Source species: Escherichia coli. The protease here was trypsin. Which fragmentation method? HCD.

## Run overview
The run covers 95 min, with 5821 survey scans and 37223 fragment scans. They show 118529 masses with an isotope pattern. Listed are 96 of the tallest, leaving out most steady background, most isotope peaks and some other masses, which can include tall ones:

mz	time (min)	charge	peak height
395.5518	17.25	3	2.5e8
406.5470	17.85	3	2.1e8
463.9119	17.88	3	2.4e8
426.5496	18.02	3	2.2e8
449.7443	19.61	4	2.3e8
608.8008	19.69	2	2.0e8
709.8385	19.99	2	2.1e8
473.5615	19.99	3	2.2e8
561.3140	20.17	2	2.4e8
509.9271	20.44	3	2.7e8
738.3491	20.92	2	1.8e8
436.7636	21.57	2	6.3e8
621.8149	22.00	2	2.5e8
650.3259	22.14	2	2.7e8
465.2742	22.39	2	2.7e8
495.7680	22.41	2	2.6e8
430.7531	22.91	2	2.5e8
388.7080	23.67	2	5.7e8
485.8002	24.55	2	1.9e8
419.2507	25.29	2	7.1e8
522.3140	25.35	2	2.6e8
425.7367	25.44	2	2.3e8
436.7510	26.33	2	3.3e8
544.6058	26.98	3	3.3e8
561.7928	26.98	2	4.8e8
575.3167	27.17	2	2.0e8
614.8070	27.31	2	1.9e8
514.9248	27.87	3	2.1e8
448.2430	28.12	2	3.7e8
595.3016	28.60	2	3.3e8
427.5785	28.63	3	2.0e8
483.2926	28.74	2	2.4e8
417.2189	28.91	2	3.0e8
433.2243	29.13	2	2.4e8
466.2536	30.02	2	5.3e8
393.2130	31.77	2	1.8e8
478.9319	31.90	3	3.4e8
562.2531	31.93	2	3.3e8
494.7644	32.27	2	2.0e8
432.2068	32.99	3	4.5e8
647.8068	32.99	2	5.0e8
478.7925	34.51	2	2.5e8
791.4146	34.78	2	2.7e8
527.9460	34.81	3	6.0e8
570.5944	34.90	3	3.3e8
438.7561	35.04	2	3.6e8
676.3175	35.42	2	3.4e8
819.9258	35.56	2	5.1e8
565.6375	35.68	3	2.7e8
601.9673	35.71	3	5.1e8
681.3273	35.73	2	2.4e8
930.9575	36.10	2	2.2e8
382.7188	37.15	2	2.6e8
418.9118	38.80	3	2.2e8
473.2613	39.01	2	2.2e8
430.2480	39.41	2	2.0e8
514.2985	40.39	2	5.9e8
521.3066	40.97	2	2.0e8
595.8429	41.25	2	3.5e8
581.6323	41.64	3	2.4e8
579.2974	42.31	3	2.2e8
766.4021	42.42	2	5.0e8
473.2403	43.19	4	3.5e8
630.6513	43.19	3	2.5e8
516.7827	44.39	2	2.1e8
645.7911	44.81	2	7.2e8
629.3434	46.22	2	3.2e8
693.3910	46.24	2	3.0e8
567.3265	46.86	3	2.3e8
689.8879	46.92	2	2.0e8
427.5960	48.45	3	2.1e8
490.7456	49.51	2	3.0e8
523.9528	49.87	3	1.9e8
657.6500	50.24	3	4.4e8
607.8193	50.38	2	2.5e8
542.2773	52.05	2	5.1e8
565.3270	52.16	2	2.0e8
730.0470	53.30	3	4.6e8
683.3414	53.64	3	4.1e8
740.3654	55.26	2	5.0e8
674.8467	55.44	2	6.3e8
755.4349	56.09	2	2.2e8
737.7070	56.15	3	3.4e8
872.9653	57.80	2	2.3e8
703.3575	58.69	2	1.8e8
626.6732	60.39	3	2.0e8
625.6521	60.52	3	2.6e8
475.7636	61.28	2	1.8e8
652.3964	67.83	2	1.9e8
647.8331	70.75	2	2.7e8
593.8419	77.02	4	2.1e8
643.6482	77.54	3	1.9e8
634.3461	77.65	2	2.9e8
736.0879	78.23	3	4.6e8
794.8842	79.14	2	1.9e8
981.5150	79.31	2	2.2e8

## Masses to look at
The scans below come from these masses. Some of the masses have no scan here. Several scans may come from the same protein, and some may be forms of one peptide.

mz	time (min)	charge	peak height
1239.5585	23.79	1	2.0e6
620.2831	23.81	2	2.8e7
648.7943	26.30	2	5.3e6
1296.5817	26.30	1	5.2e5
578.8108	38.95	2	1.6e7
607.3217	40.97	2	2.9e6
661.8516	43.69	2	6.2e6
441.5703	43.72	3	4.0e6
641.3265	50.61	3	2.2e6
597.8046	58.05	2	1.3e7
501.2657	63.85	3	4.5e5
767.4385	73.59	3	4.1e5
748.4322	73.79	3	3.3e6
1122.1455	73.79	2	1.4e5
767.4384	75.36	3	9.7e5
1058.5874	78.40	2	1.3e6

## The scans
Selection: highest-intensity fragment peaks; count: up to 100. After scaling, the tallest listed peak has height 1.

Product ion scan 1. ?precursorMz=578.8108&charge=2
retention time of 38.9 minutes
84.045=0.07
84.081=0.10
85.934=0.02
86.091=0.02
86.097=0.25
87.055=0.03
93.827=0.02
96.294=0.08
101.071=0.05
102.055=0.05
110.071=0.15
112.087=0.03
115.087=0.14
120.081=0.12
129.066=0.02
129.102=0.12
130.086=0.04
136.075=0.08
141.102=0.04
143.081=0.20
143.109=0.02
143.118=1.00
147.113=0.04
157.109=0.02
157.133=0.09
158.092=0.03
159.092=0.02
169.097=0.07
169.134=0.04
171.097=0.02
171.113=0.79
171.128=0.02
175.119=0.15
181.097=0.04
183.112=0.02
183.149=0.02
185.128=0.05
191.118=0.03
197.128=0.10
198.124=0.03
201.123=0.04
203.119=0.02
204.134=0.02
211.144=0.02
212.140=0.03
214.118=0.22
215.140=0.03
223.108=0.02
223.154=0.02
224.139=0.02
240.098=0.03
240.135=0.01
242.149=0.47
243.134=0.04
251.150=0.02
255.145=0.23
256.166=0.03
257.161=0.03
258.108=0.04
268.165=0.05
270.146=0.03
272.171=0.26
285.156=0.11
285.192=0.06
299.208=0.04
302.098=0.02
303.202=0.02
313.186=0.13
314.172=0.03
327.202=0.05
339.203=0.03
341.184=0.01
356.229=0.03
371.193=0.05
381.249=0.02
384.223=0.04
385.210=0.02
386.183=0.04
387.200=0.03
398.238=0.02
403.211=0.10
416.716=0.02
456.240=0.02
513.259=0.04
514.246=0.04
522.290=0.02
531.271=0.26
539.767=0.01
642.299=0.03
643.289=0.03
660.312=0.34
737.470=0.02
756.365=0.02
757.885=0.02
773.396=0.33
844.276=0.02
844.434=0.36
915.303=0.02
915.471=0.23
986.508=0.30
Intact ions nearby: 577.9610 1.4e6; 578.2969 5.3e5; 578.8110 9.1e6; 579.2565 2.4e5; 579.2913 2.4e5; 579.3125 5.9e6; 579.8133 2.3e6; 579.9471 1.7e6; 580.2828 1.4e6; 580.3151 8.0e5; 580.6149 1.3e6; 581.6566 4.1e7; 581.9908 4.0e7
Peptide: AVAAALEQMPR
Confidence in the match: very strong
Protein: Dihydrolipoyllysine-residue acetyltransferase component of pyruvate dehydrogenase complex (aceF, P06959)
Annotated peaks:
ion	m/z
imm E-H2O	84.045
imm L/I	86.097
imm Q	101.071
imm E	102.055
imm R-NH3	112.087
internal AA-CO	115.087
internal AA	143.081
a2	143.118
y1-H2O	157.109
internal AL-CO	157.133
y1-NH3	158.092
b2	171.113
y1	175.119
internal AL	185.128
internal AAA	214.118
internal LE-CO	215.140
b3-H2O	224.139
internal EQ-H2O	240.098
b3	242.149
internal LE	243.134
y2-NH3	255.145
internal AAL	256.166
internal EQ	258.108
y2	272.171
a4	285.192
b4	313.186
internal ALE	314.172
internal AAAL	327.202
a5	356.229
internal LEQ	371.193
b5	384.223
internal AALE	385.210
y3-NH3	386.183
y6++	387.200
y3	403.211
y4-H2O	513.259
y4-NH3	514.246
y4	531.271
y5-H2O	642.299
y5-NH3	643.289
y5	660.312
y6-NH3	756.365
y6	773.396
y7	844.434
y8	915.471
y9	986.508

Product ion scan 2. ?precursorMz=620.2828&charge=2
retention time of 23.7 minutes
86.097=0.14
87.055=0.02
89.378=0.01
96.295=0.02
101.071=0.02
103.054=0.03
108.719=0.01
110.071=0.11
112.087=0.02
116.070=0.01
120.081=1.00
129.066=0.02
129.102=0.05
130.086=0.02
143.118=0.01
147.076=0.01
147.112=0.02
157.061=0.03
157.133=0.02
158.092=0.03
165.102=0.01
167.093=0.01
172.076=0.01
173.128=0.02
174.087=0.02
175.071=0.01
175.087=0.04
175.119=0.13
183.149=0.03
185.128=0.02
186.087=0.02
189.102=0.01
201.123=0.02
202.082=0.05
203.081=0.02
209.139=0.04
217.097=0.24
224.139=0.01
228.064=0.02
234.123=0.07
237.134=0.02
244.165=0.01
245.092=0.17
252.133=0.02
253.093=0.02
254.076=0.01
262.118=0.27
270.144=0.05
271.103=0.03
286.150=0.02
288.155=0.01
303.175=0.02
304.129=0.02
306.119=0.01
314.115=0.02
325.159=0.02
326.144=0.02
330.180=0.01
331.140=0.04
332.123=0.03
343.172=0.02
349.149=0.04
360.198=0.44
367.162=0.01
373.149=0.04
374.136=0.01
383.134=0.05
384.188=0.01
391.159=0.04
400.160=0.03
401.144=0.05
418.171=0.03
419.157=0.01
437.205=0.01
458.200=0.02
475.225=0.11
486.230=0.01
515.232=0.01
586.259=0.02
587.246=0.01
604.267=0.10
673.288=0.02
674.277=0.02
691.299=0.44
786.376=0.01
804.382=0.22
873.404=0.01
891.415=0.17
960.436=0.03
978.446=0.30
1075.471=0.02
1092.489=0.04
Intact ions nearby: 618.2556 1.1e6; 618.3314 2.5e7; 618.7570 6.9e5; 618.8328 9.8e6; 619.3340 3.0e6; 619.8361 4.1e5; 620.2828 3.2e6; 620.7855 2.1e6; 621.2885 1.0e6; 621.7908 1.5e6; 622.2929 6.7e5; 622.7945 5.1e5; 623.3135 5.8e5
Peptide: FNSSLSEDGQR
Confidence in the match: very strong
Protein: Dihydrolipoyllysine-residue acetyltransferase component of pyruvate dehydrogenase complex (aceF, P06959)
Annotated peaks:
ion	m/z
imm L/I	86.097
imm N	87.055
imm Q	101.071
imm R-NH3	112.087
imm F	120.081
internal SS-CO	147.076
internal SS-H2O	157.061
y1-NH3	158.092
internal SL-CO	173.128
internal NS-CO	174.087
internal SS	175.071
y1	175.119
internal GQ	186.087
internal SL	201.123
internal NS	202.082
a2	234.123
b2-NH3	245.092
b2	262.118
internal SSL-H2O	270.144
y2-NH3	286.150
internal SSL	288.155
y2	303.175
b3-H2O	331.140
b3-NH3	332.123
y3-NH3	343.172
b3	349.149
y3	360.198
b4-H2O	418.171
b4-NH3	419.157
y8-H2O++	437.205
y4-NH3	458.200
y4	475.225
y5-H2O	586.259
y5-NH3	587.246
y5	604.267
y6-H2O	673.288
y6-NH3	674.277
y6	691.299
y7-H2O	786.376
y7	804.382
y8-H2O	873.404
y8	891.415
y9-H2O	960.436
y9	978.446
y10-NH3	1075.471
y10	1092.489

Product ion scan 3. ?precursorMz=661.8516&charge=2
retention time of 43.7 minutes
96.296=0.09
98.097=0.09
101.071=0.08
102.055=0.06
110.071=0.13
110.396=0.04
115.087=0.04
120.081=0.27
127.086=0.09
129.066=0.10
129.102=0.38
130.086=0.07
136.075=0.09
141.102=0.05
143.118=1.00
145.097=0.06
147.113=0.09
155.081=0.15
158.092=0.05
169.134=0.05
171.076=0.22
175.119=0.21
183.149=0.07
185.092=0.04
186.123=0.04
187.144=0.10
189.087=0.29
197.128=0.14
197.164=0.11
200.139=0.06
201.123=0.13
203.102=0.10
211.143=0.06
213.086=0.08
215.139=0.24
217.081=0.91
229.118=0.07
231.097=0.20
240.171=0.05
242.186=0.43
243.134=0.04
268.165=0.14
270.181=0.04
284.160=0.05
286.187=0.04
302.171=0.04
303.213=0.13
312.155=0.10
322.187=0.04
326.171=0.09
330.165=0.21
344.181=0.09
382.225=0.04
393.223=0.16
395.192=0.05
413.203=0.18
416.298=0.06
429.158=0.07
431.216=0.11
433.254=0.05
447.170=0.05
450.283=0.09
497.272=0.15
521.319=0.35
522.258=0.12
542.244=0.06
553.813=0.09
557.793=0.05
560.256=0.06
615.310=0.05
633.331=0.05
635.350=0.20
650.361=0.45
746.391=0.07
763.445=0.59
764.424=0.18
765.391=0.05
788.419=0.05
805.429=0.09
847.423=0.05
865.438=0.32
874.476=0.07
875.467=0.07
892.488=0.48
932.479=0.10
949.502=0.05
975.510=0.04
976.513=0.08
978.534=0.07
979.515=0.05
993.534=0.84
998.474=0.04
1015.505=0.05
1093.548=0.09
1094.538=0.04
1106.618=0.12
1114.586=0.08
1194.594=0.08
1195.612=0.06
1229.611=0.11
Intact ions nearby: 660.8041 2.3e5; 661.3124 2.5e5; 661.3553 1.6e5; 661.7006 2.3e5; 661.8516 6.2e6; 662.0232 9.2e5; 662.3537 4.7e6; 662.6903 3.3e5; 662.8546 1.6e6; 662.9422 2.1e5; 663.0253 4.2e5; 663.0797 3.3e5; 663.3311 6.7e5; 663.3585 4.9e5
Peptide: TDITELEAFRK
Confidence in the match: very strong
Protein: Dihydrolipoyllysine-residue acetyltransferase component of pyruvate dehydrogenase complex (aceF, P06959)
Annotated peaks:
ion	m/z
imm E	102.055
imm F	120.081
y1-H2O	129.102
y1-NH3	130.086
y1	147.113
internal IT-CO	187.144
a2	189.087
internal IT-H2O	197.128
internal DI-CO	201.123
internal TE-CO	203.102
internal TE-H2O	213.086
internal IT	215.139
b2	217.081
internal DI	229.118
internal TE	231.097
internal EL	243.134
y2-NH3	286.187
a3	302.171
y2	303.213
b3-H2O	312.155
internal ITE-H2O	326.171
b3	330.165
internal ITE	344.181
y6++	382.225
b4-H2O	413.203
b4	431.216
y3-NH3	433.254
y3	450.283
y8++	497.272
y4	521.319
b5-H2O	542.244
y9++	553.813
b5	560.256
y5-NH3	633.331
y5	650.361
y6	763.445
y7-H2O	874.476
y7-NH3	875.467
y7	892.488
y8-NH3	976.513
y8	993.534
y9	1106.618

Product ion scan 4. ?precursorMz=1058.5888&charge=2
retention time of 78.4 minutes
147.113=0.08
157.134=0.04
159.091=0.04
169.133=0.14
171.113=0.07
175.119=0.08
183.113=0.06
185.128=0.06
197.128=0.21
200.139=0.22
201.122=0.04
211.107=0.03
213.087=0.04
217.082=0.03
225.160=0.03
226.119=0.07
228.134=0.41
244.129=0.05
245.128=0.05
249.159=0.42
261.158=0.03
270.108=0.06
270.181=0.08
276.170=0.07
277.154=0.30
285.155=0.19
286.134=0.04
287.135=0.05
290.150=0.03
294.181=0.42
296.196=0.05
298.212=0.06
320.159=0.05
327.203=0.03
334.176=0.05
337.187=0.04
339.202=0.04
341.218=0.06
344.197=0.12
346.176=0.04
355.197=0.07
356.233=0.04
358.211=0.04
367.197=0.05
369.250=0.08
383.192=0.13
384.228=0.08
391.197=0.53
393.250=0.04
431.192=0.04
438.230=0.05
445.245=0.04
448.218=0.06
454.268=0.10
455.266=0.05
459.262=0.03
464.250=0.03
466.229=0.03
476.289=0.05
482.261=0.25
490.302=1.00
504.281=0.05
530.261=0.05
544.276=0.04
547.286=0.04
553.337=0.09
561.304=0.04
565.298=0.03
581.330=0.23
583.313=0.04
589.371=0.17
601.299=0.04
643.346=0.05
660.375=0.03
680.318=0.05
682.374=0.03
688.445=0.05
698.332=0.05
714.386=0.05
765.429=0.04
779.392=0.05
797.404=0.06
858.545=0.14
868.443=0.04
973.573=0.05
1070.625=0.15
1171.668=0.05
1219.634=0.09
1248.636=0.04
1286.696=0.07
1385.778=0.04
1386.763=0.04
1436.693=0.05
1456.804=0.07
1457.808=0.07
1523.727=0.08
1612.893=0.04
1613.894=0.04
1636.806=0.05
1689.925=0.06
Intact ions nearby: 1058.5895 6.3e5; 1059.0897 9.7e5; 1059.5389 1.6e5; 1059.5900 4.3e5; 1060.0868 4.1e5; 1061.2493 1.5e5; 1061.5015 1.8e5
Peptide: YINIGVAVDTPN(+0.98)GLVVPVFK
Confidence in the match: very strong
Protein: Dihydrolipoyllysine-residue acetyltransferase component of pyruvate dehydrogenase complex (aceF, P06959)
Annotated peaks:
ion	m/z
y1	147.113
internal VP-CO	169.133
internal IG	171.113
internal VP	197.128
internal IN-CO	200.139
internal PN(+0.98)	213.087
internal DT	217.082
internal IN	228.134
a2	249.159
internal PN(+0.98)G	270.108
internal IGV	270.181
y2-H2O	276.170
b2	277.154
internal NIG	285.155
y2	294.181
internal VVP	296.196
internal GVAV	327.203
internal INI	341.218
internal PVF	344.197
internal GLVV	369.250
internal PN(+0.98)GL	383.192
b3	391.197
y3	393.250
a4	476.289
internal PN(+0.98)GLV	482.261
y4	490.302
b4	504.281
b5-NH3	544.276
b5	561.304
internal PN(+0.98)GLVV	581.330
y5	589.371
b6-NH3	643.346
b6	660.375
y6	688.445
b7-NH3	714.386
y8	858.545
y9	973.573
y10	1070.625
y11	1171.668
y12	1286.696
y13	1385.778
y14	1456.804
y14 M+1	1457.808
y16	1612.893
y16 M+1	1613.894

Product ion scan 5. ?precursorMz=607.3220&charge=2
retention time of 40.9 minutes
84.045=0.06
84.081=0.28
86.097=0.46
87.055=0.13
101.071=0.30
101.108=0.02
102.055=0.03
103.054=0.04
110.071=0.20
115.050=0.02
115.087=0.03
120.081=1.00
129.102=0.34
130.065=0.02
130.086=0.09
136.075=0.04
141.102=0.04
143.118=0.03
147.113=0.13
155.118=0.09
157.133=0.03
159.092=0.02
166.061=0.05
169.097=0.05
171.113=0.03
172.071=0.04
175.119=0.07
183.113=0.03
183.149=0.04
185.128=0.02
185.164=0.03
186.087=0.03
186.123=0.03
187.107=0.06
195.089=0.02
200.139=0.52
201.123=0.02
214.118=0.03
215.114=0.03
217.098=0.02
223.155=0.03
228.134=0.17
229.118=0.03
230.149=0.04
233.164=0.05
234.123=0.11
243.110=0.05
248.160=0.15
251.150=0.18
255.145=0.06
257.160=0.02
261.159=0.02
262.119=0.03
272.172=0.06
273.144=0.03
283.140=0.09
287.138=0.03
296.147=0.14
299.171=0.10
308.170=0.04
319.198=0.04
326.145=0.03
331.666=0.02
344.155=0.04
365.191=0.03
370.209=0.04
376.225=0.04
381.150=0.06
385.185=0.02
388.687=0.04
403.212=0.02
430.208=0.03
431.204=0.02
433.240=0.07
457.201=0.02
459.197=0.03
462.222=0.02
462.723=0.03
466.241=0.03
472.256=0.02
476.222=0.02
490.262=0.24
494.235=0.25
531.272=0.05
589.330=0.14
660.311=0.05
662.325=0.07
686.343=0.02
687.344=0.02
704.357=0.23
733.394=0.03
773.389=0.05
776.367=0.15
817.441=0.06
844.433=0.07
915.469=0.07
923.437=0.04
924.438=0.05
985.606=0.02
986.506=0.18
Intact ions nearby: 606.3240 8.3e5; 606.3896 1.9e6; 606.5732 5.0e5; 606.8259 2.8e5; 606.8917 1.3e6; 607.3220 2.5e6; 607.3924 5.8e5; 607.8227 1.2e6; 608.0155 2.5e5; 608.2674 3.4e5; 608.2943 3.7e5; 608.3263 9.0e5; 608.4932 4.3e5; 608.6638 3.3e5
Relative to scan 1, this peptide measures about 57.02 Da heavier. Recurring here: scan 1's y2, y3, y4, y5, y6, y7, y8 and y9. Shifted by that mass: that scan's b2 to 228.134, b3 to 299.171, b4 to 370.209.
Peptide: (+57.02)-AVAAALEQMPR
Confidence in the match: moderate
Protein: Dihydrolipoyllysine-residue acetyltransferase component of pyruvate dehydrogenase complex (aceF, P06959), if the peptide is right
Annotated peaks:
ion	m/z
imm E-H2O	84.045
imm L/I	86.097
a1	101.071
imm E	102.055
y1	175.119
a2	200.139
internal AAA	214.118
b2	228.134
y2-NH3	255.145
y2	272.172
b3	299.171
b4	370.209
y3	403.212
y4	531.272
y5	660.311
y6	773.389
y7	844.433
y8	915.469
y9	986.506

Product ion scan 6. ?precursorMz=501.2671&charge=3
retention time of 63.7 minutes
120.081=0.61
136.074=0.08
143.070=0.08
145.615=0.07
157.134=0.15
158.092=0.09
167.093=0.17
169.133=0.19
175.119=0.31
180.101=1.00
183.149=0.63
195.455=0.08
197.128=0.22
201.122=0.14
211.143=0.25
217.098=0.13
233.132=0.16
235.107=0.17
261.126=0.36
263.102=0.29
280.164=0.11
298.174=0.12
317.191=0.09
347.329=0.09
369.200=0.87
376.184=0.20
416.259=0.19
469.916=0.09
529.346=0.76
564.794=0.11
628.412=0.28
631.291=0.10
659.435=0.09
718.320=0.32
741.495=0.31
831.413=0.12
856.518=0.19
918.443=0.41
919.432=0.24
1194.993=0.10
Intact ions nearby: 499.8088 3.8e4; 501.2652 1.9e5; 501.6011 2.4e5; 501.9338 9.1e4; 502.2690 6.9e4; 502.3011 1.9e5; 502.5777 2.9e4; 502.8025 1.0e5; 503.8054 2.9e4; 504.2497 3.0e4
Peptide: LM(+15.99)LPISLSFDH(+57.02)R
Confidence in the match: moderate
Protein: Dihydrolipoyllysine-residue acetyltransferase component of pyruvate dehydrogenase complex (aceF, P06959), if the peptide is right
Annotated peaks:
ion	m/z
imm F	120.081
y1-NH3	158.092
y1	175.119
b2-CH4SO	197.128
a2	233.132
b2	261.126
internal PIS-H2O	280.164
internal PIS	298.174
y2	369.200
y9++	564.794
y4	631.291
y5	718.320
y6	831.413
y7	918.443

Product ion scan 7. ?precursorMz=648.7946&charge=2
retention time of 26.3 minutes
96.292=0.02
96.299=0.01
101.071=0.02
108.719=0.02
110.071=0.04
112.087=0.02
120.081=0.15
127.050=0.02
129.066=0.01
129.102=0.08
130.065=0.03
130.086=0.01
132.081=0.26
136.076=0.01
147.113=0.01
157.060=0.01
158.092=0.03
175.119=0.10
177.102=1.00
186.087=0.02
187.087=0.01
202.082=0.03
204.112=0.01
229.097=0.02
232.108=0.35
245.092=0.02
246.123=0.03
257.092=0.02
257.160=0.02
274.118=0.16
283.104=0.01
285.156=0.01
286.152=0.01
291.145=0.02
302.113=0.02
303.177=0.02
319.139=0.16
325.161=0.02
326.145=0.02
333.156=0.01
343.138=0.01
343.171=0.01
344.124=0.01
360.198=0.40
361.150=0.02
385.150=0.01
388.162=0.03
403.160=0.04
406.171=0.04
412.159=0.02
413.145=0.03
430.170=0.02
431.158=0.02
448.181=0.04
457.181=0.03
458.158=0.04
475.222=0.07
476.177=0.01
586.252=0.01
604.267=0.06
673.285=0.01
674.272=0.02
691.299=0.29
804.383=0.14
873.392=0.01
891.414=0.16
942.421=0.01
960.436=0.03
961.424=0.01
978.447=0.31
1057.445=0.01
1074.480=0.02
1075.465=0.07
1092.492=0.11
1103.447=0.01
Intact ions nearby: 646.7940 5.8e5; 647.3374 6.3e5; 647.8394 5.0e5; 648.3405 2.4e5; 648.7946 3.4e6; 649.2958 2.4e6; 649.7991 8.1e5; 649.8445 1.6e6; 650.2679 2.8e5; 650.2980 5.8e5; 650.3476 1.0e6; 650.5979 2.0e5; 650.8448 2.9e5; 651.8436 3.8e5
Relative to scan 2, this peptide measures about 57.02 Da heavier. The peaks in common include scan 2's y3, y4, y5, y6, y7, y8, y9 and y10. Moved by the same mass: that scan's b2 to 319.139, b3 to 406.171.
Peptide: (+57.02)-FNSSLSEDGQR
Confidence in the match: strong
Protein: Dihydrolipoyllysine-residue acetyltransferase component of pyruvate dehydrogenase complex (aceF, P06959)
Annotated peaks:
ion	m/z
imm Q	101.071
imm R-NH3	112.087
imm F	120.081
y1-NH3	158.092
y1	175.119
a1	177.102
internal GQ	186.087
internal NS	202.082
y2-NH3	286.152
a2	291.145
b2-NH3	302.113
y2	303.177
b2	319.139
y3-NH3	343.171
y3	360.198
b3-H2O	388.162
b3	406.171
y4	475.222
b4-NH3	476.177
y5-H2O	586.252
y5	604.267
y6-H2O	673.285
y6-NH3	674.272
y6	691.299
y7	804.383
y8	891.414
y9-H2O	960.436
y9-NH3	961.424
y9	978.447
y10-H2O	1074.480
y10-NH3	1075.465
y10	1092.492

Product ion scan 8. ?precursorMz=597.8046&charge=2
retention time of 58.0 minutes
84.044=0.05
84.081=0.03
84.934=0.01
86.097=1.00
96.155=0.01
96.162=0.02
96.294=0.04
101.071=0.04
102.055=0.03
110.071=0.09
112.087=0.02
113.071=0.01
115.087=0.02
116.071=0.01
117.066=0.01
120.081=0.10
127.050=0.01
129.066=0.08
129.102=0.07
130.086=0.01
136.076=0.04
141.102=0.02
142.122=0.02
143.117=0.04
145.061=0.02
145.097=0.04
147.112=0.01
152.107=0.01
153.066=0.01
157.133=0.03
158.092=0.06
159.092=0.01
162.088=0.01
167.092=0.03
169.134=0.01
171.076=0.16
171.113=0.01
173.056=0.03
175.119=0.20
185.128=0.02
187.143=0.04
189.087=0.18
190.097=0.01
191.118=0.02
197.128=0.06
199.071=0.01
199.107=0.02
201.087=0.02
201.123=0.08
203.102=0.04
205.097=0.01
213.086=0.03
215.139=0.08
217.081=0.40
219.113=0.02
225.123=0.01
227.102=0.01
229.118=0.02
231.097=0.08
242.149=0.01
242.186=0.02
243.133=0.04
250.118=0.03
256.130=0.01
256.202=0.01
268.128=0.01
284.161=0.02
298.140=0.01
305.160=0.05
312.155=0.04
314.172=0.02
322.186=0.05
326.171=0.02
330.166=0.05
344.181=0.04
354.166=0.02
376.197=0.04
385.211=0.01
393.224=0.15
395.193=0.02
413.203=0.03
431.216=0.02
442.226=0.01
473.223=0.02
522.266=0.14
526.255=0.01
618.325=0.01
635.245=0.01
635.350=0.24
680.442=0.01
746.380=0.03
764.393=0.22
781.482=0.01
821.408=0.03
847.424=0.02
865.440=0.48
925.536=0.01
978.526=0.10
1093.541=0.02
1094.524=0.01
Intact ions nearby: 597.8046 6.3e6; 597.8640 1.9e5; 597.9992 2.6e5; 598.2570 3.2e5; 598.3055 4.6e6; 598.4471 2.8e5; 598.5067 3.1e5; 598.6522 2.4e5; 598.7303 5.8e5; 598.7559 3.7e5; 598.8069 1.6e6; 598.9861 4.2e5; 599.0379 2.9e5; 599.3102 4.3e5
Compared with scan 3, the neutral mass is about 128.09 Da lighter. Recurring here: scan 3's b2, b3 and b4. Moved by the same mass: scan 3's y2 to 175.119 (y1 here), y3 to 322.186 (y2 here), y4 to 393.224 (y3 here), y5 to 522.266 (y4 here), y6 to 635.350 (y5 here).
Peptide: TDITELEAFR
Confidence in the match: very strong
Protein: Dihydrolipoyllysine-residue acetyltransferase component of pyruvate dehydrogenase complex (aceF, P06959)
Annotated peaks:
ion	m/z
imm E-H2O	84.044
imm L/I	86.097
imm E	102.055
imm R-NH3	112.087
imm F	120.081
y1-NH3	158.092
y1	175.119
internal IT-CO	187.143
a2	189.087
internal AF-CO	191.118
internal IT-H2O	197.128
b2-H2O	199.071
internal EA	201.087
internal DI-CO	201.123
internal TE-CO	203.102
internal TE-H2O	213.086
internal IT	215.139
b2	217.081
internal AF	219.113
internal EL-H2O	225.123
internal DI	229.118
internal TE	231.097
internal EL	243.133
y2-NH3	305.160
b3-H2O	312.155
internal LEA	314.172
y2	322.186
internal ITE-H2O	326.171
b3	330.166
internal ITE	344.181
y3-NH3	376.197
y3	393.224
b4-H2O	413.203
b4	431.216
internal TELE	473.223
y4	522.266
y5-NH3	618.325
y5	635.350
y6-H2O	746.380
y6	764.393
y7-H2O	847.424
y7	865.440
y8	978.526
y9	1093.541

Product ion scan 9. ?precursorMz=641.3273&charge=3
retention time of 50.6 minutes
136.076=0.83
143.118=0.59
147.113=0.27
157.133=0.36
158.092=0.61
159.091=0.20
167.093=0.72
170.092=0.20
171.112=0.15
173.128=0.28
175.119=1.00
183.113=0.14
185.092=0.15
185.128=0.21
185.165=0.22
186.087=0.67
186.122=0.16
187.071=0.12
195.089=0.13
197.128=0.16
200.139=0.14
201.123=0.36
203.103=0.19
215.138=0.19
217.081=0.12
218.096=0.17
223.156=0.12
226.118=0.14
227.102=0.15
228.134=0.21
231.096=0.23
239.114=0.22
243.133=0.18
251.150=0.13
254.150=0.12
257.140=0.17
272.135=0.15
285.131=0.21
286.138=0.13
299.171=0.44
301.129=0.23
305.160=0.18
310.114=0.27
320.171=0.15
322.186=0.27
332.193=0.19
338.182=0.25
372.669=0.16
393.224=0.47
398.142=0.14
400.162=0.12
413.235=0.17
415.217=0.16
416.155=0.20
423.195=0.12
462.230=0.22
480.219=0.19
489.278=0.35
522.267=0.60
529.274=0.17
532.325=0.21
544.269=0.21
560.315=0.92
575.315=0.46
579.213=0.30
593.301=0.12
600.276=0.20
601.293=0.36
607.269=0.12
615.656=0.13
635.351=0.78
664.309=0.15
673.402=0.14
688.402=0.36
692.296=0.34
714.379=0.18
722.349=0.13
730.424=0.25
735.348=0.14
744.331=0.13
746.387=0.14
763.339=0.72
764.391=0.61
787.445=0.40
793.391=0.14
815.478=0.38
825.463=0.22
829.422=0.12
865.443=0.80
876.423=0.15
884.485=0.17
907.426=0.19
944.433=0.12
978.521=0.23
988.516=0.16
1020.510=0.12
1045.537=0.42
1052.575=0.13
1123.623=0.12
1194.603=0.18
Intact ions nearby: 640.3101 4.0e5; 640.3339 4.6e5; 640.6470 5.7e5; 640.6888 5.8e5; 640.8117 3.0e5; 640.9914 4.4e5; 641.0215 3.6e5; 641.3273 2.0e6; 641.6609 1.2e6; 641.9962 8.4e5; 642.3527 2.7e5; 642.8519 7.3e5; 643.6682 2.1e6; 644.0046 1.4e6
Compared with scan 8, the neutral mass is about 727.37 Da heavier. Shared peaks include scan 8's y1, y2, y3, y4, y5, y6, y7 and y8. Shifted by that mass: that scan's b2 to 944.433 (b8 here).
Peptide: VTHFDKTDITELEAFR
Confidence in the match: very strong
Protein: Dihydrolipoyllysine-residue acetyltransferase component of pyruvate dehydrogenase complex (aceF, P06959)
Annotated peaks:
ion	m/z
y1-NH3	158.092
a2	173.128
y1	175.119
b2-H2O	183.113
b2	201.123
b4++	243.133
y2-NH3	305.160
b3-H2O	320.171
y2	322.186
b3	338.182
y3	393.224
internal HFD	400.162
b7++	415.217
y4	522.267
b9++	529.274
b5	600.276
y5	635.351
y6-H2O	746.387
y6	764.391
b7	829.422
y7	865.443
b8	944.433
y8	978.521
y10	1194.603

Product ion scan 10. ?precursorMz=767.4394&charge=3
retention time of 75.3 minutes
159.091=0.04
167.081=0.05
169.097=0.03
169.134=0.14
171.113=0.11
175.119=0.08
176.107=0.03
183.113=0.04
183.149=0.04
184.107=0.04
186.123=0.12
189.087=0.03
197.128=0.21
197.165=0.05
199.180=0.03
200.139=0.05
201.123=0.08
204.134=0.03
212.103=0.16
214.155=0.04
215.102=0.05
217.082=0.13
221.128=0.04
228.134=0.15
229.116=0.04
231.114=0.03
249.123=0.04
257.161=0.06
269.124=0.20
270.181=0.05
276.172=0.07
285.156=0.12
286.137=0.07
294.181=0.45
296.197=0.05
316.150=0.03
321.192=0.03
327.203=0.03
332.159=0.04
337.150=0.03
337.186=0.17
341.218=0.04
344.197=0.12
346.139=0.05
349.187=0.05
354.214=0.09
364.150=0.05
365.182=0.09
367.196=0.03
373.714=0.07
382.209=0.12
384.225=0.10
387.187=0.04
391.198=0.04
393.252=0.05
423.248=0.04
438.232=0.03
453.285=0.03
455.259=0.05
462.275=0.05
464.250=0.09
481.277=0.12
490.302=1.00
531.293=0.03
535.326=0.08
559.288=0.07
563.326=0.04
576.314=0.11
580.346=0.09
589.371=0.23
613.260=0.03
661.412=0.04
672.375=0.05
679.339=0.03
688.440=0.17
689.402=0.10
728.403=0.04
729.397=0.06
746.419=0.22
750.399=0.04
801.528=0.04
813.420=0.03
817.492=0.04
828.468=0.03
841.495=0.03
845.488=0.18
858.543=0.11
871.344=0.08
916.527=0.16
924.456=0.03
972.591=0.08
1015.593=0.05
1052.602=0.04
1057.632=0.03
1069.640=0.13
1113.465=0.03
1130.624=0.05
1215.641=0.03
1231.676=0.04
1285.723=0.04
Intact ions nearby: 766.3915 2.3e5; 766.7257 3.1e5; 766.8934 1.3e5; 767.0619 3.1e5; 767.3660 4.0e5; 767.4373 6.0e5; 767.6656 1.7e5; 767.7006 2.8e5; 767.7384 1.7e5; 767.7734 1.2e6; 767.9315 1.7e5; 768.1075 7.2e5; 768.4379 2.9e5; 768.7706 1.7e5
Compared with scan 4, this peptide measures about 184.13 Da heavier. The peaks in common include that scan's y2, y3, y4, y5, y6 and y8.
Peptide: (+57.02)-KYINIGVAVDTPNGLVVPVFK
Confidence in the match: strong
Protein: Dihydrolipoyllysine-residue acetyltransferase component of pyruvate dehydrogenase complex (aceF, P06959)
Annotated peaks:
ion	m/z
internal IG	171.113
internal PN-CO	184.107
b1	186.123
internal DT-CO	189.087
y3++	197.128
internal IN-CO	200.139
internal PN	212.103
internal VD	215.102
internal DT	217.082
internal IN	228.134
internal PNG	269.124
internal IGV	270.181
y2-H2O	276.172
internal NIG	285.156
y2	294.181
internal VVP	296.197
internal VDT	316.150
a2	321.192
internal GVAV	327.203
b2-NH3	332.159
internal INI	341.218
internal PVF	344.197
b2	349.187
b6++	373.714
internal PNGL	382.209
internal NIGV	384.225
internal AVDT	387.187
internal YIN	391.198
y3	393.252
b7++	423.248
b3	462.275
internal PNGLV	481.277
y4	490.302
y10++	535.326
b4-NH3	559.288
b4	576.314
internal PNGLVV	580.346
y5	589.371
b5-NH3	672.375
y6	688.440
b5	689.402
b6-NH3	729.397
b6	746.419
b14++	750.399
y7	801.528
a7	817.492
b7-NH3	828.468
b7	845.488
y8	858.543
b8	916.527
y9	972.591
b9	1015.593
y10	1069.640
b10	1130.624
b11	1231.676
y12	1285.723

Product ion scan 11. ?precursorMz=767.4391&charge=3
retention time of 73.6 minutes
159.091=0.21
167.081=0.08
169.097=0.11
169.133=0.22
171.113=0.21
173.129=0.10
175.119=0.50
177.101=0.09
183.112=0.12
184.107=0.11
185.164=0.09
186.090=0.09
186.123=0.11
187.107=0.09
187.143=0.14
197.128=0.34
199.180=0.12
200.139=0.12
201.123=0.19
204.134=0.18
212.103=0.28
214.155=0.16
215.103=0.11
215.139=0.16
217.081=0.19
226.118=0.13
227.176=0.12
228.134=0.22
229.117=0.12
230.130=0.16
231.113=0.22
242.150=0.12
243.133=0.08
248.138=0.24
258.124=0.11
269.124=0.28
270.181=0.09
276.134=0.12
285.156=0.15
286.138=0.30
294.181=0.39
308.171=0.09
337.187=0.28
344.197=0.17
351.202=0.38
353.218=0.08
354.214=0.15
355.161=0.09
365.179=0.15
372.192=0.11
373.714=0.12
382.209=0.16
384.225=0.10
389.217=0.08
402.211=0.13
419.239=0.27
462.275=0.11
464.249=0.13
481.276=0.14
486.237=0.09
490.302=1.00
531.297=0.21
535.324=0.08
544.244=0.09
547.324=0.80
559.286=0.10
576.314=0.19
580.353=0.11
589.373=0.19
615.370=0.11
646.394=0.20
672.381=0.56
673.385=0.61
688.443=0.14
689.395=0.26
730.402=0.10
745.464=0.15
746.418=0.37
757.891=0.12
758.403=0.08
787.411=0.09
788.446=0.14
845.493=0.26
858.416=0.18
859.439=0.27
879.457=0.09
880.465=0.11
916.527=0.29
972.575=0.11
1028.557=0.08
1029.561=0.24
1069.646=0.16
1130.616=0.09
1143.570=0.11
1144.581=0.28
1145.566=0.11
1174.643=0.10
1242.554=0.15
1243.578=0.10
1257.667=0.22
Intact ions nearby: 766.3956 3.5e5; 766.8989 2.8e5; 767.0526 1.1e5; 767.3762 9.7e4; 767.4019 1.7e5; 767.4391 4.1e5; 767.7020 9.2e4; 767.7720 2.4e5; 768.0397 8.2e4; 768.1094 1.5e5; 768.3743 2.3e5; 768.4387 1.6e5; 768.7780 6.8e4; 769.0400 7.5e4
Same precursor as scan 10, but 2 min earlier. The peaks in common include scan 10's y2, y3++, y4, y5, y6, y9, y10 and y10++.
Peptide: (+57.02)-KYINIGVAVDTPNGLVVPVFK
Confidence in the match: moderate
Alternative assignments: K(+57.02)YINIGVAVDTPNGLVVPVFK, very weak
Protein: Dihydrolipoyllysine-residue acetyltransferase component of pyruvate dehydrogenase complex (aceF, P06959)
Annotated peaks for the first candidate:
ion	m/z
b1	186.123
y3++	197.128
internal GVA	228.134
internal PNG	269.124
internal IGV	270.181
internal NIG	285.156
internal AVD	286.138
y2	294.181
internal PVF	344.197
b6++	373.714
internal PNGL	382.209
internal NIGV	384.225
b3	462.275
internal PNGLV	481.276
y4	490.302
y10++	535.324
b4-NH3	559.286
b4	576.314
y5	589.373
b5-NH3	672.381
y6	688.443
b5	689.395
b6	746.418
b7	845.493
b8	916.527
y9	972.575
y10	1069.646
b10	1130.616

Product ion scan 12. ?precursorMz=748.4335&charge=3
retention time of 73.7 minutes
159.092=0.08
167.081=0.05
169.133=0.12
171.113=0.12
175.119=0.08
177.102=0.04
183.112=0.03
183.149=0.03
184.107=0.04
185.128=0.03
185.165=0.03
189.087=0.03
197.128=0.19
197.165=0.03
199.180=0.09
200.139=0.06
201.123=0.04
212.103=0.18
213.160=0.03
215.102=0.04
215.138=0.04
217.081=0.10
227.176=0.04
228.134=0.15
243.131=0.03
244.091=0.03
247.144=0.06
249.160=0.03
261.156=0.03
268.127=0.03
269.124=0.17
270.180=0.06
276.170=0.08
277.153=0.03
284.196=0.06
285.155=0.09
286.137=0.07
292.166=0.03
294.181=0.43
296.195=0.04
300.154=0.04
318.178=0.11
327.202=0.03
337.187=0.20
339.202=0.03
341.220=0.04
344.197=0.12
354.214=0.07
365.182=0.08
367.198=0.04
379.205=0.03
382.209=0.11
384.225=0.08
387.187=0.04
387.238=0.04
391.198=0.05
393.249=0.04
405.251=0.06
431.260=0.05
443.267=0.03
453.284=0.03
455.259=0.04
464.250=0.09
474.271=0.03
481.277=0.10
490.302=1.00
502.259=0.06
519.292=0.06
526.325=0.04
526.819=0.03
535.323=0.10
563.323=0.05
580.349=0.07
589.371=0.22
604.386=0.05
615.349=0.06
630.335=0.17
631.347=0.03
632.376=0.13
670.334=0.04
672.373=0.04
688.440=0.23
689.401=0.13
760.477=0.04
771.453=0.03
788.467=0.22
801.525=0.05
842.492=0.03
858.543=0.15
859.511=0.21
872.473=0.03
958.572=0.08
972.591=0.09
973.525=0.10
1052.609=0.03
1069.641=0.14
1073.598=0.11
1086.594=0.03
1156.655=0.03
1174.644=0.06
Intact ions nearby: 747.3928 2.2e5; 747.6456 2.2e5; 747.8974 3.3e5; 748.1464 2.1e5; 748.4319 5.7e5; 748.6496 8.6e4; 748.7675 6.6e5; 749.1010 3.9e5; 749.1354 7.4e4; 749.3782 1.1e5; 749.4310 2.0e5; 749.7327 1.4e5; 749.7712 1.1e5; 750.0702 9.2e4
Against scan 10, this peptide measures about 57.02 Da lighter. Recurring here: that scan's y4, y5, y6, y7, y8, y9, y10 and y10++. Shifted by that mass: scan 10's b2 to 292.166, b3 to 405.251, b4 to 519.292, b5 to 632.376, b6 to 689.401.
Peptide: KYINIGVAVDTPNGLVVPVFK
Confidence in the match: very strong
Protein: Dihydrolipoyllysine-residue acetyltransferase component of pyruvate dehydrogenase complex (aceF, P06959)
Annotated peaks:
ion	m/z
internal IG	171.113
internal PN-CO	184.107
internal LV-CO	185.165
internal DT-CO	189.087
y3++	197.128
internal IN-CO	200.139
internal PN	212.103
internal LV	213.160
internal VD	215.102
internal DT	217.081
internal IN	228.134
internal VF	247.144
internal PNG	269.124
internal IGV	270.180
y2-H2O	276.170
y2-NH3	277.153
internal NIG	285.155
b2	292.166
y2	294.181
internal VVP	296.195
internal GVAV	327.202
internal INI	341.220
internal PVF	344.197
internal PNGL	382.209
internal NIGV	384.225
internal AVDT	387.187
b3-H2O	387.238
internal YIN	391.198
y3	393.249
b3	405.251
internal VPVF	443.267
internal PNGLV	481.277
y4	490.302
b4	519.292
y10++	535.323
internal PNGLVV	580.349
y5	589.371
a5	604.386
b5-NH3	615.349
b5	632.376
b6-NH3	672.373
y6	688.440
b6	689.401
b7	788.467
y7	801.525
y8	858.543
b8	859.511
b9	958.572
y9	972.591
y10-NH3	1052.609
y10	1069.641
b10	1073.598
b11	1174.644

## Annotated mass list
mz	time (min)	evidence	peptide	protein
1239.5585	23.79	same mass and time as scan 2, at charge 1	FNSSLSEDGQR	aceF
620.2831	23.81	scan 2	FNSSLSEDGQR	aceF
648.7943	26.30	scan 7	(+57.02)-FNSSLSEDGQR	aceF
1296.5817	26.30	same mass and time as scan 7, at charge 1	(+57.02)-FNSSLSEDGQR	aceF
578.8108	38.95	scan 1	AVAAALEQMPR	aceF
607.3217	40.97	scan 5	(+57.02)-AVAAALEQMPR (uncertain)	aceF, if the peptide is right
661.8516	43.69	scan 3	TDITELEAFRK	aceF
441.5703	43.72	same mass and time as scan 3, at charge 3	TDITELEAFRK	aceF
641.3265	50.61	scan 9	VTHFDKTDITELEAFR	aceF
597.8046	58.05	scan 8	TDITELEAFR	aceF
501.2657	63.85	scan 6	LM(+15.99)LPISLSFDH(+57.02)R (uncertain)	aceF, if the peptide is right
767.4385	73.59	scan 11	(+57.02)-KYINIGVAVDTPNGLVVPVFK (site uncertain)	aceF
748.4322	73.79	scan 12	KYINIGVAVDTPNGLVVPVFK	aceF
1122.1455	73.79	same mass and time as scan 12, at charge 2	KYINIGVAVDTPNGLVVPVFK	aceF
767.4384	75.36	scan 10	(+57.02)-KYINIGVAVDTPNGLVVPVFK	aceF
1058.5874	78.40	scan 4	YINIGVAVDTPN(+0.98)GLVVPVFK	aceF

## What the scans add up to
- Scans 1, 2, 3, 4, 7, 8, 9, 10, 11 and 12: 7 peptides of Dihydrolipoyllysine-residue acetyltransferase component of pyruvate dehydrogenase complex (aceF, P06959). These scans cover residues 426-442, 466-487 and 492-512 of its 630 residues. Scans 5 and 6 may belong here too.